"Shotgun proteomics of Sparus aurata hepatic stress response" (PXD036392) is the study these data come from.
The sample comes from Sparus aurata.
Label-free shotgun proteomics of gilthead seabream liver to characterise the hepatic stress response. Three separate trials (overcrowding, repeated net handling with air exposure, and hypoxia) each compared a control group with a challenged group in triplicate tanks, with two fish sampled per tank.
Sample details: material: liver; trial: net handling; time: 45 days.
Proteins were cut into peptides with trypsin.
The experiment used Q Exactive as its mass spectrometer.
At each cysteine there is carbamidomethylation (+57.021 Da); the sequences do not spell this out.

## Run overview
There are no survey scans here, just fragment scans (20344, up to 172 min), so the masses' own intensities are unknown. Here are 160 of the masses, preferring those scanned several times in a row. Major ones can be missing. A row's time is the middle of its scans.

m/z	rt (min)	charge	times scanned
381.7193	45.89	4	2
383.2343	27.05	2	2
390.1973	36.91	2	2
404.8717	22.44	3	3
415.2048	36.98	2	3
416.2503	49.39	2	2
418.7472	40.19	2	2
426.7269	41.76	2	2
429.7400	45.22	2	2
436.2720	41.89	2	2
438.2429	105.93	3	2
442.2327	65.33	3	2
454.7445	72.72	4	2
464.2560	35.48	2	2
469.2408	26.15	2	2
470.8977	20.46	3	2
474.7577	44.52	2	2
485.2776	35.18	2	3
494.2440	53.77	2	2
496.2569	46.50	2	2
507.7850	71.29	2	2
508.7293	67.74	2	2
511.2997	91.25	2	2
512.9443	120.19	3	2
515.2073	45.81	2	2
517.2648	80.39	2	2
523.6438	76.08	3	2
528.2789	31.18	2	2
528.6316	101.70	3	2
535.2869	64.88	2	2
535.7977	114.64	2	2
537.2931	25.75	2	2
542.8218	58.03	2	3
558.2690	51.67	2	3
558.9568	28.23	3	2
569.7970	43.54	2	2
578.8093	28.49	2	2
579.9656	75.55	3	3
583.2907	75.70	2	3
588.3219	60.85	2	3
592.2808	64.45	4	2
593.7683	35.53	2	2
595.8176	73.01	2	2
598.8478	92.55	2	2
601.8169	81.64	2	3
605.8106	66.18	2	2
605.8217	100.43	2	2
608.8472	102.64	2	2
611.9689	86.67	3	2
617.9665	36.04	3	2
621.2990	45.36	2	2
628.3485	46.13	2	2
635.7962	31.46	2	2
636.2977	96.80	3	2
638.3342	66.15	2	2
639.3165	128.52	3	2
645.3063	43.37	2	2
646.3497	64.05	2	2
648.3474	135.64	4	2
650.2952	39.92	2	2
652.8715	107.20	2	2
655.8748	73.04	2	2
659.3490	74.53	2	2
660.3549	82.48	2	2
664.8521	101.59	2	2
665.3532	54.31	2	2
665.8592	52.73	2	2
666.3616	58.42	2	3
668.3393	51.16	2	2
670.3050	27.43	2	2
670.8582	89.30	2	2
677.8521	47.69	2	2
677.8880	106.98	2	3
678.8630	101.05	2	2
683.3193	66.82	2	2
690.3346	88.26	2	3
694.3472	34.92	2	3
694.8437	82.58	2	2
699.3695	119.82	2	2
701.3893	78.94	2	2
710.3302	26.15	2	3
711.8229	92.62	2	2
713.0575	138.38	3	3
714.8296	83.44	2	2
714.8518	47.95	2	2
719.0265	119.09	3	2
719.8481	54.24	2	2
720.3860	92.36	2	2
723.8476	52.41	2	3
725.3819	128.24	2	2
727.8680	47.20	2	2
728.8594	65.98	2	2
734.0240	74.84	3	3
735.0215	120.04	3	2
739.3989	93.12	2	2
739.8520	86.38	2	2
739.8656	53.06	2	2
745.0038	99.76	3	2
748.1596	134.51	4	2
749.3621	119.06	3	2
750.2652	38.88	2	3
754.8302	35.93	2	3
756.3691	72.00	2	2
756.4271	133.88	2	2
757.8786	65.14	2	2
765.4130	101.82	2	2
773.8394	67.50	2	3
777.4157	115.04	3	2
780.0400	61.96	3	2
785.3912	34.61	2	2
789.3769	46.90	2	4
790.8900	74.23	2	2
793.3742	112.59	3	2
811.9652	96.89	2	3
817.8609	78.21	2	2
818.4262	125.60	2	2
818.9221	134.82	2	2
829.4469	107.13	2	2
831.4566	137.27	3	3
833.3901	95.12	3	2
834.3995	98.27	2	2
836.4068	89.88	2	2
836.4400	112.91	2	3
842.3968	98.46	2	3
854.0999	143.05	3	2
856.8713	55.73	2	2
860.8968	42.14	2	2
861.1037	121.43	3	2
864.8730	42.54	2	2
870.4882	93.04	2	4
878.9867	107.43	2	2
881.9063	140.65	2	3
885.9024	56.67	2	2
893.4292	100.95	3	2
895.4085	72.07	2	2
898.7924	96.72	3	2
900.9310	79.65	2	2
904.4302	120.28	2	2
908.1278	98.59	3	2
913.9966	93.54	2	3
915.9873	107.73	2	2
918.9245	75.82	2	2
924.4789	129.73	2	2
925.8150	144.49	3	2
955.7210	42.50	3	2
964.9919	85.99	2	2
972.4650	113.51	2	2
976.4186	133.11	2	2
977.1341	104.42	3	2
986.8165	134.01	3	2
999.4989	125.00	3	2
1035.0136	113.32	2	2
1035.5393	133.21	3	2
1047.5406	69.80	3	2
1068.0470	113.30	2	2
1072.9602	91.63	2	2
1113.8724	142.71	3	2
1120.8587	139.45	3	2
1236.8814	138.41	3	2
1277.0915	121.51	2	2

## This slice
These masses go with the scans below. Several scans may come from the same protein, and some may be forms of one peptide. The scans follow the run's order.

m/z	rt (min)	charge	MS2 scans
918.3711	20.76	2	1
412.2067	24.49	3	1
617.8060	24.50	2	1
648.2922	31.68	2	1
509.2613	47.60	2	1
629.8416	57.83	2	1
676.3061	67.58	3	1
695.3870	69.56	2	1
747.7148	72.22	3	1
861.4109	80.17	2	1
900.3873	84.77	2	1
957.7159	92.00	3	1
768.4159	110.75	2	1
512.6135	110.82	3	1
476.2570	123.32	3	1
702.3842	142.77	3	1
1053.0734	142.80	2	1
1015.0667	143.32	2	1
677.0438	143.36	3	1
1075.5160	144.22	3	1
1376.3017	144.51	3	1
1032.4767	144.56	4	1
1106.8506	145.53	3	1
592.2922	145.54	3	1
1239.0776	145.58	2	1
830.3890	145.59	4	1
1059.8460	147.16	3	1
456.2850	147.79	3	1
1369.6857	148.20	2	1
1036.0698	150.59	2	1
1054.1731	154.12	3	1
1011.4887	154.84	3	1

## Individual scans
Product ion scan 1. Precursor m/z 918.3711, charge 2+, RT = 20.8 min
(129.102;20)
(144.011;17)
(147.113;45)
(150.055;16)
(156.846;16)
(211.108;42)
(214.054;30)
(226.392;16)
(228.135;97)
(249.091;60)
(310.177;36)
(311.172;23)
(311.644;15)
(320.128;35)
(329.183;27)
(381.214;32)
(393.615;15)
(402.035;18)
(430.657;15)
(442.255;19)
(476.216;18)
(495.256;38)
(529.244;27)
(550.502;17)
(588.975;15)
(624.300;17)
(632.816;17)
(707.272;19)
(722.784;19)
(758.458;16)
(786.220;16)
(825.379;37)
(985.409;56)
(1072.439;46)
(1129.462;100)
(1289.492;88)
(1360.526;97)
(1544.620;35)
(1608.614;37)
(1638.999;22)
Peak annotations:
ion	m/z
y1	147.113
y2	310.177
y3	381.214
y4	495.256
y5	624.300
y7	825.379
y8	985.409
y9	1072.439
y10	1129.462
y11	1289.492
y12	1360.526
y14	1608.614
b2	228.135
b3	329.183
b4	476.216
y1-H2O	129.102
y14-CH4SO	1544.620
b2-NH3	211.108
b3-H2O	311.172
b5-H2O	529.244
internal-TM[Oxidation]	249.091
internal-TM[Oxidation]A	320.128
Assignment: VQTM[Oxidation]ACGSCSNENAYK (confidence 99%)
Source protein: 4-aminobutyrate aminotransferase, mitochondrial (ABAT, A0A671UYV3)

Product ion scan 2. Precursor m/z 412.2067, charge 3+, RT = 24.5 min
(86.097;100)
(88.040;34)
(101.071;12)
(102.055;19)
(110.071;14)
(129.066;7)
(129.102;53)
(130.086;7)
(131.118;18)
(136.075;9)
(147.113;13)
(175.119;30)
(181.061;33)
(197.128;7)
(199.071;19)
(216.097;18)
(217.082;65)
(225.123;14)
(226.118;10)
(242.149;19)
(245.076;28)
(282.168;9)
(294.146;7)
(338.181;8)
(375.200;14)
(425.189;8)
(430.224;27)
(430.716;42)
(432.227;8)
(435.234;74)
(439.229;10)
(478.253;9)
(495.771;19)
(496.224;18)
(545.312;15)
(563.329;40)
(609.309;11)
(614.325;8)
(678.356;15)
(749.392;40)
Peak annotations:
ion	m/z
y1	175.119
y2	338.181
y3	435.234
y4	563.329
y4++	282.168
y5	678.356
y6	749.392
y6++	375.200
y7++	439.229
y8++	495.771
b2	245.076
y7-H2O++	430.224
y7-NH3++	430.716
a1	88.040
a2	217.082
internal-LQ	242.149
imm L/I	86.097
imm Q	101.071
imm E	102.055
imm Y	136.075
Assignment: DELQADKPYR (confidence 99%)
Source protein: 4-aminobutyrate aminotransferase, mitochondrial (ABAT, A0A671UYV3)

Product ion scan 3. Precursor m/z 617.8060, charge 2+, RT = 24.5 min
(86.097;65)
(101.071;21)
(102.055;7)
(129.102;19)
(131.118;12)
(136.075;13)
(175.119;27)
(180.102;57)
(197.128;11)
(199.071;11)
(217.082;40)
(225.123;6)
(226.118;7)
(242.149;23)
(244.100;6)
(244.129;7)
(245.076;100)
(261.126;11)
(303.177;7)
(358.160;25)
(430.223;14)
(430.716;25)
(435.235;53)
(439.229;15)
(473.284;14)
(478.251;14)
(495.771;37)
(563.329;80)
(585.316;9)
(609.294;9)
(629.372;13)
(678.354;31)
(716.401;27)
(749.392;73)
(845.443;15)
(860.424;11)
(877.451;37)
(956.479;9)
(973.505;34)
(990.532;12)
The same neutral mass as scan 2, at another charge and at about the same time. Recurring here: scan 2's b2, y1, y3, y4, y5, y6, y7++ and y8++.
Peak annotations:
ion	m/z
y1	175.119
y3	435.235
y4	563.329
y5	678.354
y6	749.392
y7	877.451
y7++	439.229
y8	990.532
y8++	495.771
b2	245.076
b3	358.160
y7-NH3	860.424
y7-H2O++	430.223
y7-NH3++	430.716
y8-NH3	973.505
a2	217.082
precursor-NH3++	609.294
internal-LQ	242.149
internal-DK	244.129
imm L/I	86.097
imm Q	101.071
imm E	102.055
imm Y	136.075
Assignment: DELQADKPYR (confidence 99%)
Source protein: 4-aminobutyrate aminotransferase, mitochondrial (ABAT, A0A671UYV3)
Likely also present: LM[Oxidation]QESGVAVQR/2 at m/z 617.32, with b2 261.126, y2 303.177, y4 473.284, y6 629.372, y7 716.401, y8 845.443

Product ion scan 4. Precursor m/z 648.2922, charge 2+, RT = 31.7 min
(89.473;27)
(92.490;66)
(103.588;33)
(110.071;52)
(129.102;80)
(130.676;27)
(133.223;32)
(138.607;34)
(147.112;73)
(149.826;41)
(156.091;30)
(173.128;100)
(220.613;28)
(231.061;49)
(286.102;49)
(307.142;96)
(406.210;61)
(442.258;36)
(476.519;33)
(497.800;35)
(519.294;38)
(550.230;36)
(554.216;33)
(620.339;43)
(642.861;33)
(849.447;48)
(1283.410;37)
Peak annotations:
ion	m/z
y1	147.112
y2	307.142
y3	406.210
y4	519.294
y5	620.339
y7	849.447
b2	231.061
y1-H2O	129.102
Assignment: DDTDTQTIVCK (confidence 99%)
Source protein: ATP-binding cassette sub-family E member 1 (ABCE1, A0A671TQV9)

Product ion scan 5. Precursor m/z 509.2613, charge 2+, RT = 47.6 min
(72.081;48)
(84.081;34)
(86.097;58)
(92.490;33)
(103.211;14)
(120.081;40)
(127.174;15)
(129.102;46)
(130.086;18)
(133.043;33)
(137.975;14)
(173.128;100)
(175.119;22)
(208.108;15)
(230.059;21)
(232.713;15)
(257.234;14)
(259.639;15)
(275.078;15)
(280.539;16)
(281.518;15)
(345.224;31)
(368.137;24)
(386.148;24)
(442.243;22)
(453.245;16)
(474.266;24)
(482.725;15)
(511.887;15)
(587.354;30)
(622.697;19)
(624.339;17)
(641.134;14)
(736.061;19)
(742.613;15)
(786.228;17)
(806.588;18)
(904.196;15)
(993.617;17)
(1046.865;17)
Peak annotations:
ion	m/z
y1	175.119
y3	345.224
y4	474.266
y5	587.354
b2	275.078
a1	133.043
imm V	72.081
imm L/I	86.097
Assignment: CNGVLEGIR (confidence 80%)
Source protein: Myosin-9 (MYH9, A0A671YF98), if the peptide is right

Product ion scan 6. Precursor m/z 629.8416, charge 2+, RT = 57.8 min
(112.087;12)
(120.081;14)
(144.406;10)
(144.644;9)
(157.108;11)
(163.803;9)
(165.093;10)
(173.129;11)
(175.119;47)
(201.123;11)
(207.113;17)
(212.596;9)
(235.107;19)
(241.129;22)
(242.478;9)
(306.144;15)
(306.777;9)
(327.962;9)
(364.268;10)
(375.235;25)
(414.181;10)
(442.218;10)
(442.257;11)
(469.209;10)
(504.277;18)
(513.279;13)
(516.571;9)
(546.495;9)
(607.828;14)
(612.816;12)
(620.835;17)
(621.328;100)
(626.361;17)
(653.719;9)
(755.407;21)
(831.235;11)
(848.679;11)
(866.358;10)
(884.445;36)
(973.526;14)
Peak annotations:
ion	m/z
y1	175.119
y3	375.235
y4	504.277
y8	973.526
b4	513.279
b5	626.361
b6	755.407
b7	884.445
y1-H2O	157.108
precursor-H2O++	620.835
precursor-NH3++	621.328
internal-VT-CO	173.129
internal-VT	201.123
imm R-NH3	112.087
Assignment: RENLLEEVTR (confidence 99%)
Source protein: 4-aminobutyrate aminotransferase, mitochondrial (ABAT, A0A671UYV3)

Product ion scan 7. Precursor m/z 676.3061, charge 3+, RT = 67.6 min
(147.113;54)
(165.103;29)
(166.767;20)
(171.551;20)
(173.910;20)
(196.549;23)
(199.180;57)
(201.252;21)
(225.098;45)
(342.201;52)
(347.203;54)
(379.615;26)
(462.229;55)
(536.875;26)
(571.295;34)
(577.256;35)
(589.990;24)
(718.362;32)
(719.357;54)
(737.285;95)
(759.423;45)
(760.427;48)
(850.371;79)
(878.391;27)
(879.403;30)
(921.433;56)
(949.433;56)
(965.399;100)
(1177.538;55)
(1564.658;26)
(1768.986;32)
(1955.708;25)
Peak annotations:
ion	m/z
y3	347.203
y4	462.229
y5	577.256
y6	737.285
y7	850.371
y8	965.399
b6	571.295
b7	718.362
b8	878.391
b9	949.433
b11	1177.538
a9	921.433
internal-IDI	342.201
Assignment: ARGQGTFCAIDICDDATR (confidence 99%)
Source protein: 4-aminobutyrate aminotransferase, mitochondrial (ABAT, A0A671UYV3)

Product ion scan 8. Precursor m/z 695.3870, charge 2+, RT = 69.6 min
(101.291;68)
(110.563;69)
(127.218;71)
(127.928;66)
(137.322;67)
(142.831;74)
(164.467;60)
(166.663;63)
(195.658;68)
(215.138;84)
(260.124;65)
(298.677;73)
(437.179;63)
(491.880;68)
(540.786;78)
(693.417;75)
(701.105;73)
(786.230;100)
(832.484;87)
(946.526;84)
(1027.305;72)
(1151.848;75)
Peak annotations:
ion	m/z
y8	832.484
y9	946.526
b3	260.124
Assignment: TSAALNTVGTVISR (confidence 60%)
Source protein: Tpd52 like 2b (TPD52L2, A0A671Z1E7), if the peptide is right

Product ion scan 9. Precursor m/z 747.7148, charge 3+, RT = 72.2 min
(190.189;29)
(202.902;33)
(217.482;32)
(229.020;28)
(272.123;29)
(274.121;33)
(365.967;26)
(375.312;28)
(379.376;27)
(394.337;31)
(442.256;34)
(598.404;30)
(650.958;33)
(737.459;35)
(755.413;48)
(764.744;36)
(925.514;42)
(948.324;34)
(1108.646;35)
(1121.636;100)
Peak annotations:
ion	m/z
y6	755.413
y8	925.514
y10	1121.636
b2	274.121
Assignment: ICSSSQTNIEPVGILTTQHR (confidence 60%)
Source protein: Carnitine O-acetyltransferase (CRAT, A0A671VCC0), if the peptide is right

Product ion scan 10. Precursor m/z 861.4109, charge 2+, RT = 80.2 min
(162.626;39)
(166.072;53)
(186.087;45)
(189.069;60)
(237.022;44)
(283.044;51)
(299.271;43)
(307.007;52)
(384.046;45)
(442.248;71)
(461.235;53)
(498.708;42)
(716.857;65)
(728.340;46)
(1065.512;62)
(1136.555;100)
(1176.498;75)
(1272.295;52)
Peak annotations:
ion	m/z
y4	461.235
y9	1065.512
y10	1136.555
y13++	716.857
b2	189.069
Assignment: GMTPAQADTQFLENAK (confidence 90%)
Source protein: Erythrocyte membrane protein band 4.1 like 2 (EPB41L2, A0A671Y4R6)

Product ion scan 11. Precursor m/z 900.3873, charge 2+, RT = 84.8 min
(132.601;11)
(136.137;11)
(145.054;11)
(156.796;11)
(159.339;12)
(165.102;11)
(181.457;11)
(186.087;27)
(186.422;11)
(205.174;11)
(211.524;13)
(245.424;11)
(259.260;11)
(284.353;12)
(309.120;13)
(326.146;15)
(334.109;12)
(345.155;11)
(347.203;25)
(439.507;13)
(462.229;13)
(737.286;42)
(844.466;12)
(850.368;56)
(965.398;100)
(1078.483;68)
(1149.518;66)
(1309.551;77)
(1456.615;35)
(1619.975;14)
Compared with scan 7, the neutral mass is about 227.14 Da lighter. The peaks in common include scan 7's y3, y4, y6, y7 and y8.
Peak annotations:
ion	m/z
y3	347.203
y4	462.229
y6	737.286
y7	850.368
y8	965.398
y9	1078.483
y10	1149.518
y11	1309.551
y12	1456.615
b2	186.087
b4-H2O	326.146
internal-CAI	345.155
Assignment: GQGTFCAIDICDDATR (confidence 99%)
Source protein: 4-aminobutyrate aminotransferase, mitochondrial (ABAT, A0A671UYV3)

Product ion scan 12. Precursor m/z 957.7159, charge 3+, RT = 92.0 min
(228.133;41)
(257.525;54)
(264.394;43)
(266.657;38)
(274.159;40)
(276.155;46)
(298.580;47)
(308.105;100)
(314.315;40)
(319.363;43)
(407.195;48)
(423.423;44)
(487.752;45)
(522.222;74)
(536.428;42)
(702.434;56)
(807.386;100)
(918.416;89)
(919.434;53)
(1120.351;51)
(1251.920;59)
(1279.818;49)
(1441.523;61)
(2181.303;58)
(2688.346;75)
Peak annotations:
ion	m/z
y2	276.155
y3	407.195
y4	522.222
y7	807.386
b2	308.105
y8-NH3	918.416
Assignment: FCPASHCCMENGPDCIQSVVDMEK (confidence 60%)
Source protein: Pyroglutamyl-peptidase I (PGPEP1, A0A671UQP0), if the peptide is right

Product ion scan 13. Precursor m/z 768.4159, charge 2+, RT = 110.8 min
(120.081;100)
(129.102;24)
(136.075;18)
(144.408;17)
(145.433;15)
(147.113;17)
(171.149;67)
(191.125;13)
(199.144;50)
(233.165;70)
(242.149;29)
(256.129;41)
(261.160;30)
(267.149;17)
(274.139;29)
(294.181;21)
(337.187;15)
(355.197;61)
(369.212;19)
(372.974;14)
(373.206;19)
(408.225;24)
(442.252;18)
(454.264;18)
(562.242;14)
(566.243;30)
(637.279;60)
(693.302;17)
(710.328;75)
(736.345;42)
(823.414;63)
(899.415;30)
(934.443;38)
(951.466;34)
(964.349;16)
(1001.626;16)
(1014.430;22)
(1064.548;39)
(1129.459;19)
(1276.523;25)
Peak annotations:
ion	m/z
y1	147.113
y2	294.181
y3	408.225
y6	710.328
y7	823.414
y8	951.466
y9	1064.548
b2	199.144
b4	373.206
y1-H2O	129.102
y6-NH3	693.302
y8-NH3	934.443
b4-H2O	355.197
b5-H2O	454.264
a2	171.149
internal-LQ	242.149
internal-VSS-H2O	256.129
internal-VSS	274.139
imm F	120.081
Assignment: VVSSVLQLGNMNFK (confidence 99%)
Source protein: Myosin-9 (MYH9, A0A671YF98)

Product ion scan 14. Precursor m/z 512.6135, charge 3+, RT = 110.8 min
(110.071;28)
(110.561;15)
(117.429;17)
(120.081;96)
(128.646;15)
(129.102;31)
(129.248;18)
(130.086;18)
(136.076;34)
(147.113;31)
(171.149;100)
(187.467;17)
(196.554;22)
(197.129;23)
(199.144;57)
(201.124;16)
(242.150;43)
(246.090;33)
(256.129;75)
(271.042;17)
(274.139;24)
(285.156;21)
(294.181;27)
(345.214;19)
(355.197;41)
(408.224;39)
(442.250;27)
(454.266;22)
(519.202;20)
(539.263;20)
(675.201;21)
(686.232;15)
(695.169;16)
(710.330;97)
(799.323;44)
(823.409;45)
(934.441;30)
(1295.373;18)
Same neutral mass as scan 13, at another charge and at about the same time. Shared peaks include that scan's b2, y1, y2, y3, y6 and y7.
Peak annotations:
ion	m/z
y1	147.113
y2	294.181
y3	408.224
y4	539.263
y6	710.330
y7	823.409
b2	199.144
y1-H2O	129.102
y1-NH3	130.086
y8-NH3	934.441
b4-H2O	355.197
b5-H2O	454.266
a2	171.149
internal-LQ	242.150
internal-NM	246.090
internal-VSS-H2O	256.129
internal-VSS	274.139
internal-LGN	285.156
imm F	120.081
Assignment: VVSSVLQLGNMNFK (confidence 99%)
Source protein: Myosin-9 (MYH9, A0A671YF98)

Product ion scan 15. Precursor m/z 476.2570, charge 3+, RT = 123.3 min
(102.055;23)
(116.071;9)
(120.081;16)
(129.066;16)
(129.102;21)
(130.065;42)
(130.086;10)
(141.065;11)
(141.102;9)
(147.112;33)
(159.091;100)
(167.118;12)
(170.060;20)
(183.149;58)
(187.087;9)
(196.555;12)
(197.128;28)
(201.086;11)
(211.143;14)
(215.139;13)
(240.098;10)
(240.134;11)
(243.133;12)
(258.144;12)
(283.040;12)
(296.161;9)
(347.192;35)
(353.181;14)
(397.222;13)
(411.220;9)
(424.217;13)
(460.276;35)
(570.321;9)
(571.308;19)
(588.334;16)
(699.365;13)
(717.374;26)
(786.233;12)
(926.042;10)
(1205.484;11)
Peak annotations:
ion	m/z
y1	147.112
y3	347.192
y4	460.276
y5	588.334
y6	717.374
b2	243.133
b4	411.220
y1-H2O	129.102
y1-NH3	130.086
y2-H2O	258.144
y5-H2O	570.321
y5-NH3	571.308
y6-H2O	699.365
b3-H2O	296.161
a1	102.055
a2	215.139
internal-PI-CO	183.149
internal-AE	201.086
internal-PI	211.143
internal-PIW	397.222
imm W	159.091
Assignment: ELAPIWEQLAEK (confidence 99%)
Source protein: Protein disulfide-isomerase (LOC115582785, A0A671XF93)

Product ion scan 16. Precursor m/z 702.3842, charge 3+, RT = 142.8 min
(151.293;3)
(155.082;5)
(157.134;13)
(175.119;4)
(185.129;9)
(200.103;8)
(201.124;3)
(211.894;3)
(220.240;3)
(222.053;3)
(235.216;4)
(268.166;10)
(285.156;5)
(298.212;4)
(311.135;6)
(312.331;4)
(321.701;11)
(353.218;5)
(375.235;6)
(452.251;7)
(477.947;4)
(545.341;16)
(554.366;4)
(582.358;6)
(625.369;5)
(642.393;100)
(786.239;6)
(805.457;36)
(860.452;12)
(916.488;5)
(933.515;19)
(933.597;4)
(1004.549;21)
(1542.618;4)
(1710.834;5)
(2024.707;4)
Peak annotations:
ion	m/z
y1	175.119
y3	375.235
y5	545.341
y6	642.393
y6++	321.701
y7	805.457
y8	933.515
y9	1004.549
b2	185.129
b3	298.212
b6	582.358
b8	860.452
y6-NH3	625.369
y8-NH3	916.488
b5-NH3	452.251
a2	157.134
a6	554.366
internal-PG	155.082
internal-QA	200.103
internal-LS	201.124
internal-PGI	268.166
internal-LNG	285.156
Assignment: ALLNGLYDLQAQYPGILSR (confidence 99%)
Source protein: 4-aminobutyrate aminotransferase, mitochondrial (ABAT, A0A671UYV3)

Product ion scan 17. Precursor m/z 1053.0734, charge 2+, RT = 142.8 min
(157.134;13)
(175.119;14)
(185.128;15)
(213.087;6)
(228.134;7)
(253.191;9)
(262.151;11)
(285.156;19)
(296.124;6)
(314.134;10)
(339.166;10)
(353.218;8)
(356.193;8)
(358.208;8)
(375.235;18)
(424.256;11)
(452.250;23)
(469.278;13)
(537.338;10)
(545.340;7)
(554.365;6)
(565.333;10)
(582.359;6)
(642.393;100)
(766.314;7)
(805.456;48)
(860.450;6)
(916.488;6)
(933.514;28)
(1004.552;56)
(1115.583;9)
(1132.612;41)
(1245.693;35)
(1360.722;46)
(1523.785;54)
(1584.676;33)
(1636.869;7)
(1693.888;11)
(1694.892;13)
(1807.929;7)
Same neutral mass as scan 16, at another charge and at about the same time. The peaks in common include scan 16's b8, y1, y3, y5, y6, y7, y8 and y9.
Peak annotations:
ion	m/z
y1	175.119
y2	262.151
y3	375.235
y5	545.340
y6	642.393
y7	805.456
y8	933.514
y9	1004.552
y10	1132.612
y11	1245.693
y12	1360.722
y13	1523.785
y14	1636.869
y15	1693.888
y16	1807.929
b2	185.128
b5	469.278
b6	582.359
b8	860.450
y3-NH3	358.208
y8-NH3	916.488
y10-NH3	1115.583
b5-NH3	452.250
b6-NH3	565.333
a2	157.134
a6	554.365
internal-LN	228.134
internal-LNG	285.156
y15 M+1	1694.892
Assignment: ALLNGLYDLQAQYPGILSR (confidence 99%)
Source protein: 4-aminobutyrate aminotransferase, mitochondrial (ABAT, A0A671UYV3)

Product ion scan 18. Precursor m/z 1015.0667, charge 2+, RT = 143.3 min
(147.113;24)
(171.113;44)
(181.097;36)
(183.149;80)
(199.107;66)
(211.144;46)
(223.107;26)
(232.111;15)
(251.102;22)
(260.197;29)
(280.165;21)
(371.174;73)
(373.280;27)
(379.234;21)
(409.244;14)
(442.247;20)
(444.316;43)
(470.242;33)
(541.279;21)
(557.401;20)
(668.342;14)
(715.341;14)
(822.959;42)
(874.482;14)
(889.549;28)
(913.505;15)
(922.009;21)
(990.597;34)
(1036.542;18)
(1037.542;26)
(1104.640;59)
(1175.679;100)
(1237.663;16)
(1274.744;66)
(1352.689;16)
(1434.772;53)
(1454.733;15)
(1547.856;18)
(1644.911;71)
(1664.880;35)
Peak annotations:
ion	m/z
y1	147.113
y2	260.197
y3	373.280
y4	444.316
y5	557.401
y8	889.549
y9	990.597
y10	1104.640
y11	1175.679
y12	1274.744
y13	1434.772
y14	1547.856
y15	1644.911
y15++	822.959
y17++	922.009
internal-VA	171.113
internal-PT-H2O	181.097
internal-PL-CO	183.149
internal-PT	199.107
internal-PL	211.144
internal-PLC	371.174
internal-PTPL	409.244
internal-PLCV	470.242
internal-PLCVA	541.279
internal-PTPLCV	668.342
Assignment: VSPTPLCVANTNFALALLK (confidence 90%)
Source protein: a variant or close relative of Serpin B6 (LOC115569725, A0A671Z2S5)

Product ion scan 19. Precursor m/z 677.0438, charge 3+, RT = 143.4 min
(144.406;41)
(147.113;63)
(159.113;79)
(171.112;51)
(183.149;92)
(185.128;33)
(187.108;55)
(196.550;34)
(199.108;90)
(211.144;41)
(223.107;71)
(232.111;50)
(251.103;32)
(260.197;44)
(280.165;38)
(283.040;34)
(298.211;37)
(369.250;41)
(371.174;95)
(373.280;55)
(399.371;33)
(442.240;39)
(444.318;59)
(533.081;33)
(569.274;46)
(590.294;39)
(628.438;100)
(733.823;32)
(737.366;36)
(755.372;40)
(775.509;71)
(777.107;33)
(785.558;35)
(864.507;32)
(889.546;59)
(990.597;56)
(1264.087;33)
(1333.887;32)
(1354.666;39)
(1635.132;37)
The same neutral mass as scan 18, in a different charge state and at about the same time. The peaks in common include scan 18's y1, y2, y3, y4, y8 and y9.
Peak annotations:
ion	m/z
y1	147.113
y2	260.197
y3	373.280
y4	444.318
y6	628.438
y7	775.509
y8	889.546
y9	990.597
b2	187.108
b7	755.372
b7-H2O	737.366
a2	159.113
internal-LAL	298.211
internal-ALAL	369.250
internal-PLC	371.174
internal-PTPLC	569.274
Assignment: VSPTPLCVANTNFALALLK (confidence 99%)
Source protein: a variant or close relative of Serpin B6 (LOC115569725, A0A671Z2S5)

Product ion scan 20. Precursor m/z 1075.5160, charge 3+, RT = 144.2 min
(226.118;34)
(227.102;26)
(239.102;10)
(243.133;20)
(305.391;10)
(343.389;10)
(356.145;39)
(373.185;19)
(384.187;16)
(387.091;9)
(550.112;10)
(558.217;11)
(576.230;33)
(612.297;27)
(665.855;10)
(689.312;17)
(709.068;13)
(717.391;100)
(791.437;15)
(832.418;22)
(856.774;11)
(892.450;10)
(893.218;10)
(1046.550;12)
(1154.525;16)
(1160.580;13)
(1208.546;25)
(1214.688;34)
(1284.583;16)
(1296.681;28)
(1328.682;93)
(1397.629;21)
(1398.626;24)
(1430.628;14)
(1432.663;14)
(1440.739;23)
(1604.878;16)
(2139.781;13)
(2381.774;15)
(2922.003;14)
Peak annotations:
ion	m/z
y6	717.391
y7	832.418
y9	1046.550
y12	1328.682
b11	1208.546
internal-PEE	356.145
internal-PANT	384.187
internal-PEEYG	576.230
internal-PANTLD	612.297
internal-PEEYGI	689.312
Assignment: NFDGVFQETAVPEEYGIPANTLDPSISWK (confidence 60%)
Source protein: (S)-2-hydroxy-acid oxidase (HAO2, A0A671UD26), if the peptide is right

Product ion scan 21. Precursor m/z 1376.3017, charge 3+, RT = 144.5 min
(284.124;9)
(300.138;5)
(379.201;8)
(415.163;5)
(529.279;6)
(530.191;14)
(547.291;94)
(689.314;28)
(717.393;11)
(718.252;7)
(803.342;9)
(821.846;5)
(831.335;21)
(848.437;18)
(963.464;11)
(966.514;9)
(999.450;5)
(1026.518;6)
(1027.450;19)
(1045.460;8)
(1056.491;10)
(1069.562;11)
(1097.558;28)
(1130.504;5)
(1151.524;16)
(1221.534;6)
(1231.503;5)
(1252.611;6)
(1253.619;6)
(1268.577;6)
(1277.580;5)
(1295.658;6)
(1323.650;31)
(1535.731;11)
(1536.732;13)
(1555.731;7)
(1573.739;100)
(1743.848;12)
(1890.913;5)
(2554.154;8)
Peak annotations:
ion	m/z
y3	379.201
y5	547.291
y7	717.393
y8	848.437
y9	963.464
y11	1151.524
y13++	689.314
y15	1573.739
y17	1743.848
y18	1890.913
b9	966.514
b10	1097.558
b12	1323.650
b14	1535.731
b19++	1045.460
b23	2554.154
b23++	1277.580
y5-H2O	529.279
y15-H2O	1555.731
b23-H2O++	1268.577
a10	1069.562
a12	1295.658
internal-PEG	284.124
internal-PAM	300.138
internal-PEGM	415.163
internal-PEGMD	530.191
b14 M+1	1536.732
Assignment: APVPRPGYQMPEPDGCSSYFFGLPVPEGMDMGIPAMTK (confidence 90%)
Source protein: a variant or close relative of Group XIIB secretory phospholipase A2-like protein (PLA2G12B, A0A671TP37)

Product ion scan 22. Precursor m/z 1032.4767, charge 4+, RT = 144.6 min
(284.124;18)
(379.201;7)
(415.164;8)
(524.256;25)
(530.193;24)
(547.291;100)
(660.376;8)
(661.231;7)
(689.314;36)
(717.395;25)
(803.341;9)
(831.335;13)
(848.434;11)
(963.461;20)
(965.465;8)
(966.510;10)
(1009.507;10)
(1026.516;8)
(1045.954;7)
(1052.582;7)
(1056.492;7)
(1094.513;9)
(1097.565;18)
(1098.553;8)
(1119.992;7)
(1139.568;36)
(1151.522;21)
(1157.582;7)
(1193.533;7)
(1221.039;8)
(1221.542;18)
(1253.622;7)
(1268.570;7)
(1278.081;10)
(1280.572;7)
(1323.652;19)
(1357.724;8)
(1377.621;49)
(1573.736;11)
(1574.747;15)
Same neutral mass as scan 21, in a different charge state and at about the same time. Recurring here: that scan's y3, y5, y7, y8, y9, y11, y13++ and y15.
Peak annotations:
ion	m/z
y3	379.201
y5	547.291
y6	660.376
y7	717.395
y8	848.434
y9	963.461
y10	1094.513
y11	1151.522
y12	1280.572
y13	1377.621
y13++	689.314
y15	1573.736
b9	966.510
b10	1097.565
b12	1323.652
b22++	1221.039
b15-H2O	1574.747
b23-H2O++	1268.570
internal-PEG	284.124
internal-PEGM	415.164
internal-PEGMD	530.193
internal-PEGMDM	661.231
b22++ M+1	1221.542
Assignment: APVPRPGYQMPEPDGCSSYFFGLPVPEGMDMGIPAMTK (confidence 90%)
Source protein: a variant or close relative of Group XIIB secretory phospholipase A2-like protein (PLA2G12B, A0A671TP37)

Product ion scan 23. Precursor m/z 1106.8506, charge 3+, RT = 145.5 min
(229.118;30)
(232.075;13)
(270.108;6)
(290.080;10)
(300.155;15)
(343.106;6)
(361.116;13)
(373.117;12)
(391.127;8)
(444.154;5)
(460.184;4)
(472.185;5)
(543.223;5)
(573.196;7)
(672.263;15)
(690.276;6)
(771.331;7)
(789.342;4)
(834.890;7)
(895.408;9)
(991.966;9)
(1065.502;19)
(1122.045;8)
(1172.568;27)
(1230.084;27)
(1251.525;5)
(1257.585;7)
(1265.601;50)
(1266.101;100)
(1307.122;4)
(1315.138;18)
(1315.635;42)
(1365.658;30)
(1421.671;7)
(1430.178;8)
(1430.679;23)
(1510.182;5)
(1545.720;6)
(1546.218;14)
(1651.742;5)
Peak annotations:
ion	m/z
y7	895.408
y13++	834.890
y16++	991.966
y17++	1065.502
y18++	1122.045
y19++	1172.568
y20++	1230.084
y21++	1265.601
y22++	1315.138
y23++	1365.658
y24++	1430.178
y25++	1510.182
y26++	1545.720
b2	229.118
b3	300.155
b4	460.184
b6	690.276
b7	789.342
y10-NH3	1251.525
y13-NH3	1651.742
y24-NH3++	1421.671
b6-H2O	672.263
b7-H2O	771.331
internal-AC	232.075
internal-CE	290.080
internal-EAC-H2O	343.106
internal-EAC	361.116
internal-CET-H2O	373.117
internal-CET	391.127
y21++ M+1	1266.101
y22++ M+1	1315.635
y24++ M+1	1430.679
y26++ M+1	1546.218
Assignment: VEACETVADTLFNTVWTLGCRPYMNSQR (confidence 90%)
Source protein: Group XIIB secretory phospholipase A2-like protein (PLA2G12B, A0A671TP37)

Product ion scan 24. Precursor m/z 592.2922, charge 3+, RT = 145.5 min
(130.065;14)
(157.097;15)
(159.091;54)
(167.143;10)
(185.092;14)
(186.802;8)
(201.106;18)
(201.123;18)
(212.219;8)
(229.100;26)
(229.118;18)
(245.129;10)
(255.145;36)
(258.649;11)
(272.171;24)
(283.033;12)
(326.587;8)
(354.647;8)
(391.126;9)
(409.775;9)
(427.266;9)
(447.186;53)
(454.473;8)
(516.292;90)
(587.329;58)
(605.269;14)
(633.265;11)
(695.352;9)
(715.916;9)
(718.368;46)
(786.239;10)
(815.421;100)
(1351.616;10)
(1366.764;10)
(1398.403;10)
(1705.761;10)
Peak annotations:
ion	m/z
y2	272.171
y4	516.292
y4++	258.649
y5	587.329
y6	718.368
y7	815.421
b2	229.118
y2-NH3	255.145
a2	201.123
internal-PS-CO	157.097
internal-PS	185.092
internal-PM-CO	201.106
internal-PM	229.100
internal-PF	245.129
internal-PSFD	447.186
internal-PSFDW	633.265
imm W	159.091
Assignment: LDVPSFDWPMAPFPR (confidence 90%)
Source protein: 4-aminobutyrate aminotransferase, mitochondrial (ABAT, A0A671UYV3)

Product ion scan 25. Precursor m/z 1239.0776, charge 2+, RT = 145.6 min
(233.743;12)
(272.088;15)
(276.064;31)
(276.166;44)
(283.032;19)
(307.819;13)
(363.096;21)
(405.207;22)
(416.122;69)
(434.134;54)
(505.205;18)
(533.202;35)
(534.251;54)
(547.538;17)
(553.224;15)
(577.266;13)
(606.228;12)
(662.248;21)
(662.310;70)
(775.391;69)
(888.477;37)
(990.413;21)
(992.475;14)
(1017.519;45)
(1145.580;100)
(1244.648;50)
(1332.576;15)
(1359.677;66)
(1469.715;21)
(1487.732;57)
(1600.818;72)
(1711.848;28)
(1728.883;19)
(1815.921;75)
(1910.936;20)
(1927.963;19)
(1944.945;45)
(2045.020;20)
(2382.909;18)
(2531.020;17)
Peak annotations:
ion	m/z
y2	276.166
y3	405.207
y4	534.251
y5	662.310
y6	775.391
y7	888.477
y8	1017.519
y9	1145.580
y10	1244.648
y11	1359.677
y12	1487.732
y13	1600.818
y14	1728.883
y15	1815.921
y16	1944.945
b2	276.064
b3	363.096
b4	434.134
b5	533.202
b6	662.248
b9	990.413
b12	1332.576
y12-H2O	1469.715
y14-NH3	1711.848
b4-H2O	416.122
a5	505.205
Assignment: DCSAVESQLQDVQELLQEETR (confidence 99%)
Source protein: Myosin-9 (MYH9, A0A671YF98)

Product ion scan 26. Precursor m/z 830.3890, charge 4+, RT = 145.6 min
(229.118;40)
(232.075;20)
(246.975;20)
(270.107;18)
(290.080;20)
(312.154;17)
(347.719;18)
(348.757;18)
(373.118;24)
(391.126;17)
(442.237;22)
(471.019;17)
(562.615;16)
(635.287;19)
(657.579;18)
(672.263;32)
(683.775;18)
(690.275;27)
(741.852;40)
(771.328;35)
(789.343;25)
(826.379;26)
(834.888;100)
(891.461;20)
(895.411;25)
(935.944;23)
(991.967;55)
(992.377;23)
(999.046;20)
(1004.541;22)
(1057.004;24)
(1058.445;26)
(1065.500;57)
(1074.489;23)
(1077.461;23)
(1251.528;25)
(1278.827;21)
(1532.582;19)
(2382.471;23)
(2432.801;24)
The same neutral mass as scan 23, at another charge and at about the same time. The peaks in common include that scan's b2, b6, b7, y7, y13++, y16++ and y17++.
Peak annotations:
ion	m/z
y5	635.287
y7	895.411
y12++	741.852
y13++	834.888
y16++	991.967
y17++	1065.500
b2	229.118
b6	690.275
b7	789.343
y10-NH3	1251.528
y13-NH3++	826.379
b6-H2O	672.263
b7-H2O	771.328
b10-H2O	1058.445
internal-AC	232.075
internal-CE	290.080
internal-CET-H2O	373.118
internal-CET	391.126
Assignment: VEACETVADTLFNTVWTLGCRPYMNSQR (confidence 90%)
Source protein: Group XIIB secretory phospholipase A2-like protein (PLA2G12B, A0A671TP37)

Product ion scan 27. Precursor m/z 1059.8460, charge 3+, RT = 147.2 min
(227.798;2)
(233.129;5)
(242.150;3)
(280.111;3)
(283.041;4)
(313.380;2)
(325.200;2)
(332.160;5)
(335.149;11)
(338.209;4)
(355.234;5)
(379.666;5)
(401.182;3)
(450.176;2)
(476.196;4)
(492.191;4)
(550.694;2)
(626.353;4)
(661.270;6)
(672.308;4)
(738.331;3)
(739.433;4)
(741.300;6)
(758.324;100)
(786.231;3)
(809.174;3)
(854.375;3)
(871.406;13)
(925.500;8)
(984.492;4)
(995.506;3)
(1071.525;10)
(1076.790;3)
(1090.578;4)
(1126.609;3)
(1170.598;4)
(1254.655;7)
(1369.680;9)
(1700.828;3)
Peak annotations:
ion	m/z
y2	335.149
y3	450.176
y5	661.270
y6	758.324
y6++	379.666
y7	871.406
y8	984.492
y9	1071.525
y10	1170.598
b2	242.150
b3	355.234
b6	626.353
b7	739.433
b9	925.500
b12	1254.655
b13	1369.680
b16	1700.828
y6-NH3	741.300
y7-NH3	854.375
b3-NH3	338.209
internal-PYA	332.160
internal-PYAC	492.191
internal-PYACFV	738.331
Assignment: QILVGDIGETVEDPYACFVSLLPPNDCR (confidence 99%)
Source protein: Cofilin 2 (muscle) (CFL2, A0A671YIH5)

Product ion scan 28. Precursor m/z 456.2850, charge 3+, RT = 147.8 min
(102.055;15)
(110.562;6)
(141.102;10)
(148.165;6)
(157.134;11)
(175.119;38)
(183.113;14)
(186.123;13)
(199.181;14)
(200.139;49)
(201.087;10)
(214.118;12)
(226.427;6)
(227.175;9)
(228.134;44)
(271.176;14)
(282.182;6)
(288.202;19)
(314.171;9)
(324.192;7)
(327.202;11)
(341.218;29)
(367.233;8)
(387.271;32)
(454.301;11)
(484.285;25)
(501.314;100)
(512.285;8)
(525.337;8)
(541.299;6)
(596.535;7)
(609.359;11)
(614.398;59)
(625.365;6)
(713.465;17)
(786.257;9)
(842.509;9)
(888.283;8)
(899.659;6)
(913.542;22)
Peak annotations:
ion	m/z
y1	175.119
y2	288.202
y3	387.271
y4	501.314
y5	614.398
y6	713.465
y7	842.509
y8	913.542
b2	228.134
b3	341.218
b4	454.301
b5	525.337
y2-NH3	271.176
y4-NH3	484.285
b3-NH3	324.192
a2	200.139
internal-NV-CO	186.123
internal-LL-CO	199.181
internal-AE	201.087
internal-NV	214.118
internal-LL	227.175
internal-LAE	314.171
internal-VLN	327.202
imm E	102.055
Assignment: NLLLAEVLNVIR (confidence 99%)
Source protein: 4-aminobutyrate aminotransferase, mitochondrial (ABAT, A0A671UYV3)

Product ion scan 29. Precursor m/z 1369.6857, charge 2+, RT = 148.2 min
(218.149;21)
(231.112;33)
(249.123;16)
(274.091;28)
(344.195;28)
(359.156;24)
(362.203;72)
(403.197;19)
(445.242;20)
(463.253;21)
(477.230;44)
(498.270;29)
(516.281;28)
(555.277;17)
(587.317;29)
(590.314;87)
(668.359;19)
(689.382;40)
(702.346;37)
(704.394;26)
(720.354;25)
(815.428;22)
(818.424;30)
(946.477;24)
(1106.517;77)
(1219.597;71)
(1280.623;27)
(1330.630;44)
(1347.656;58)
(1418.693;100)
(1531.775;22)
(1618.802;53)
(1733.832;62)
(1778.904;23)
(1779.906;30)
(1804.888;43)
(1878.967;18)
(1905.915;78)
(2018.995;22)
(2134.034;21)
Peak annotations:
ion	m/z
y2	218.149
y5	477.230
y6	590.314
y7	689.382
y8	818.424
y9	946.477
y10	1106.517
y11	1219.597
y12	1347.656
y13	1418.693
y14	1531.775
y15	1618.802
y16	1733.832
y17	1804.888
y18	1905.915
y19	2018.995
y20	2134.034
b2	249.123
b3	362.203
b4	463.253
b7	720.354
y12-NH3	1330.630
b2-H2O	231.112
b3-H2O	344.195
b4-H2O	445.242
b5-H2O	516.281
b6-H2O	587.317
b7-H2O	702.346
b8-H2O	815.428
internal-TAAD	359.156
Assignment: FTITAADLTADSLAQLCQEVLDGSAK (confidence 99%)
Source protein: Protein disulfide-isomerase (LOC115582785, A0A671XF93)

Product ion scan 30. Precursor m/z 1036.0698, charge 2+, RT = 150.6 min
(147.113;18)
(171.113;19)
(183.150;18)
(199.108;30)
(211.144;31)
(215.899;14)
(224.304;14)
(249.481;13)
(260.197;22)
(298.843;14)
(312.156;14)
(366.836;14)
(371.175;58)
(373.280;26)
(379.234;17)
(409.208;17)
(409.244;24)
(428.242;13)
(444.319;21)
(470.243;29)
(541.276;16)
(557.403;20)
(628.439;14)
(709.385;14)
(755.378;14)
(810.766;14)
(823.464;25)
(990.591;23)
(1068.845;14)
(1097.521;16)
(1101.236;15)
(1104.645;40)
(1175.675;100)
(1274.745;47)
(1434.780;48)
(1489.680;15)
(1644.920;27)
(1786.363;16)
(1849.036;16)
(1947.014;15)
Relative to scan 18, this peptide measures about 42.01 Da heavier. Recurring here: that scan's y4, y5, y9, y10, y11, y12, y13 and y15.
Peak annotations:
ion	m/z
y1	147.113
y2	260.197
y3	373.280
y4	444.319
y5	557.403
y6	628.439
y9	990.591
y10	1104.645
y11	1175.675
y12	1274.745
y13	1434.780
y15	1644.920
y13-NH3++	709.385
b4-H2O	409.208
internal-VA	171.113
internal-PL-CO	183.150
internal-PT	199.108
internal-PL	211.144
internal-PLC	371.175
internal-PTPL	409.244
internal-PLCV	470.243
Assignment: [Acetyl]-VSPTPLCVANTNFALALLK (confidence 99%)
Source protein: a variant or close relative of Serpin B6 (LOC115569725, A0A671Z2S5)

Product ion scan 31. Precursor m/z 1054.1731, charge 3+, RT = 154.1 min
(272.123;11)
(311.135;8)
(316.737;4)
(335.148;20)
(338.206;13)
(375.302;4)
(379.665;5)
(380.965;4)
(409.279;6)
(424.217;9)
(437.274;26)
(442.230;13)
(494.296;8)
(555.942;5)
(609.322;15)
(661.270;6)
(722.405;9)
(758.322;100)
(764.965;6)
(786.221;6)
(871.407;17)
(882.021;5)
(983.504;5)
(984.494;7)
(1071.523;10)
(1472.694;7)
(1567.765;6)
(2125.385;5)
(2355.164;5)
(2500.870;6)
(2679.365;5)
Against scan 27, this peptide measures about 17.02 Da lighter. Shared peaks include scan 27's y2, y5, y6, y6++, y7, y8 and y9. Moved by the same mass: scan 27's b3 to 338.206, b6 to 609.322, b7 to 722.405.
Peak annotations:
ion	m/z
y2	335.148
y5	661.270
y6	758.322
y6++	379.665
y7	871.407
y8	984.494
y9	1071.523
b3	338.206
b4	437.274
b5	494.296
b6	609.322
b7	722.405
a4	409.279
internal-VGD	272.123
Assignment: [Gln->pyro-Glu]-QILVGDIGETVEDPYACFVSLLPPNDCR (confidence 90%)
Source protein: Cofilin 2 (muscle) (CFL2, A0A671YIH5)

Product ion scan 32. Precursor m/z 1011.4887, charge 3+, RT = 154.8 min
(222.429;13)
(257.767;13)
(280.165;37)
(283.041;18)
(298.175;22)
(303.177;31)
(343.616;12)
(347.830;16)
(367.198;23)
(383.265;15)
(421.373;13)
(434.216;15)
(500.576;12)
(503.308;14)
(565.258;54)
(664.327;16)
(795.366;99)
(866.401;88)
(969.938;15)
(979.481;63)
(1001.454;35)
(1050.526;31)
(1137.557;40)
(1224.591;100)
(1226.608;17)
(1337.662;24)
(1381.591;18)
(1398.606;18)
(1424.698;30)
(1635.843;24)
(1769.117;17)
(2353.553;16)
Peak annotations:
ion	m/z
y3	303.177
y4	434.216
y5	565.258
y6	664.327
y7	795.366
y8	866.401
y9	979.481
y10	1050.526
y11	1137.557
y12	1224.591
y13	1337.662
y14	1424.698
b10	1001.454
b13	1398.606
b13-NH3	1381.591
internal-SPL-H2O	280.165
internal-SPL	298.175
Assignment: LSDNDATANVFYSPLSISSALAMVMMGAR (confidence 99%)
Source protein: a variant or close relative of Serpin B6 (LOC115569725, A0A671Z2S5)

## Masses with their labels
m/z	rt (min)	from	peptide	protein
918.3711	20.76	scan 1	VQTM[Oxidation]ACGSCSNENAYK	ABAT
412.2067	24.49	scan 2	DELQADKPYR	ABAT
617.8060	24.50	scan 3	DELQADKPYR	ABAT
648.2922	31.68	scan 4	DDTDTQTIVCK	ABCE1
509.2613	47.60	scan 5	CNGVLEGIR (uncertain)	MYH9, if the peptide is right
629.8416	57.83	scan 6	RENLLEEVTR	ABAT
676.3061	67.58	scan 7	ARGQGTFCAIDICDDATR	ABAT
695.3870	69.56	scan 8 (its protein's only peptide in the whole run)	TSAALNTVGTVISR (uncertain)	TPD52L2, if the peptide is right (rests on one peptide)
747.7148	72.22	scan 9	ICSSSQTNIEPVGILTTQHR (uncertain)	CRAT, if the peptide is right
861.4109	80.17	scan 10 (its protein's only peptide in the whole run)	GMTPAQADTQFLENAK	EPB41L2 (rests on one peptide)
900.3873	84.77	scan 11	GQGTFCAIDICDDATR	ABAT
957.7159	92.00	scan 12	FCPASHCCMENGPDCIQSVVDMEK (uncertain)	PGPEP1, if the peptide is right
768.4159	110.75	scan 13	VVSSVLQLGNMNFK	MYH9
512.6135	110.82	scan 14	VVSSVLQLGNMNFK	MYH9
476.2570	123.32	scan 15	ELAPIWEQLAEK	Protein disulfide-isomerase (A0A671XF93)
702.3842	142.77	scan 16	ALLNGLYDLQAQYPGILSR	ABAT
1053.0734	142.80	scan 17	ALLNGLYDLQAQYPGILSR	ABAT
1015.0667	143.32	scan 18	VSPTPLCVANTNFALALLK	a variant or close relative of Serpin B6 (A0A671Z2S5)
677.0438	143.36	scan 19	VSPTPLCVANTNFALALLK	a variant or close relative of Serpin B6 (A0A671Z2S5)
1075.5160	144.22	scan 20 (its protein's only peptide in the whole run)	NFDGVFQETAVPEEYGIPANTLDPSISWK (uncertain)	HAO2, if the peptide is right (rests on one peptide)
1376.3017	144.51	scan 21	APVPRPGYQMPEPDGCSSYFFGLPVPEGMDMGIPAMTK	a variant or close relative of PLA2G12B
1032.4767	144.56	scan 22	APVPRPGYQMPEPDGCSSYFFGLPVPEGMDMGIPAMTK	a variant or close relative of PLA2G12B
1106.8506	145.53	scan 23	VEACETVADTLFNTVWTLGCRPYMNSQR	PLA2G12B
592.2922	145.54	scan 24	LDVPSFDWPMAPFPR	ABAT
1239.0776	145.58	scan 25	DCSAVESQLQDVQELLQEETR	MYH9
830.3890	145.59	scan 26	VEACETVADTLFNTVWTLGCRPYMNSQR	PLA2G12B
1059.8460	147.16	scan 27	QILVGDIGETVEDPYACFVSLLPPNDCR	CFL2
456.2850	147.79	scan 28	NLLLAEVLNVIR	ABAT
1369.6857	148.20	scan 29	FTITAADLTADSLAQLCQEVLDGSAK	Protein disulfide-isomerase (A0A671XF93)
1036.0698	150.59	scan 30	[Acetyl]-VSPTPLCVANTNFALALLK	a variant or close relative of Serpin B6 (A0A671Z2S5)
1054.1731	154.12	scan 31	[Gln->pyro-Glu]-QILVGDIGETVEDPYACFVSLLPPNDCR	CFL2
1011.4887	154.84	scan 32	LSDNDATANVFYSPLSISSALAMVMMGAR	a variant or close relative of Serpin B6 (A0A671Z2S5)

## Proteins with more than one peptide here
- Scans 1, 2, 3, 6, 7, 11, 16, 17, 24 and 28: 8 peptides of 4-aminobutyrate aminotransferase, mitochondrial (ABAT, A0A671UYV3). These scans cover residues 158-173, 236-250, 368-377, 389-410 and 414-450 of its 512 residues.
- Scans 13, 14 and 25: 2 peptides of Myosin-9 (MYH9, A0A671YF98). These scans cover residues 343-356 and 1306-1326 of its 1961 residues. Scan 5 may belong here too.
- Scans 15 and 29: 2 peptides of Protein disulfide-isomerase (LOC115582785, A0A671XF93). These scans cover residues 375-400 and 450-461 of its 604 residues.
- Scans 18, 19, 30 and 32: 2 peptides of Serpin B6 (LOC115569725, A0A671Z2S5) or of its close relatives.
- Scans 21, 22, 23 and 26: 2 peptides of Group XIIB secretory phospholipase A2-like protein (PLA2G12B, A0A671TP37) or of its close relatives.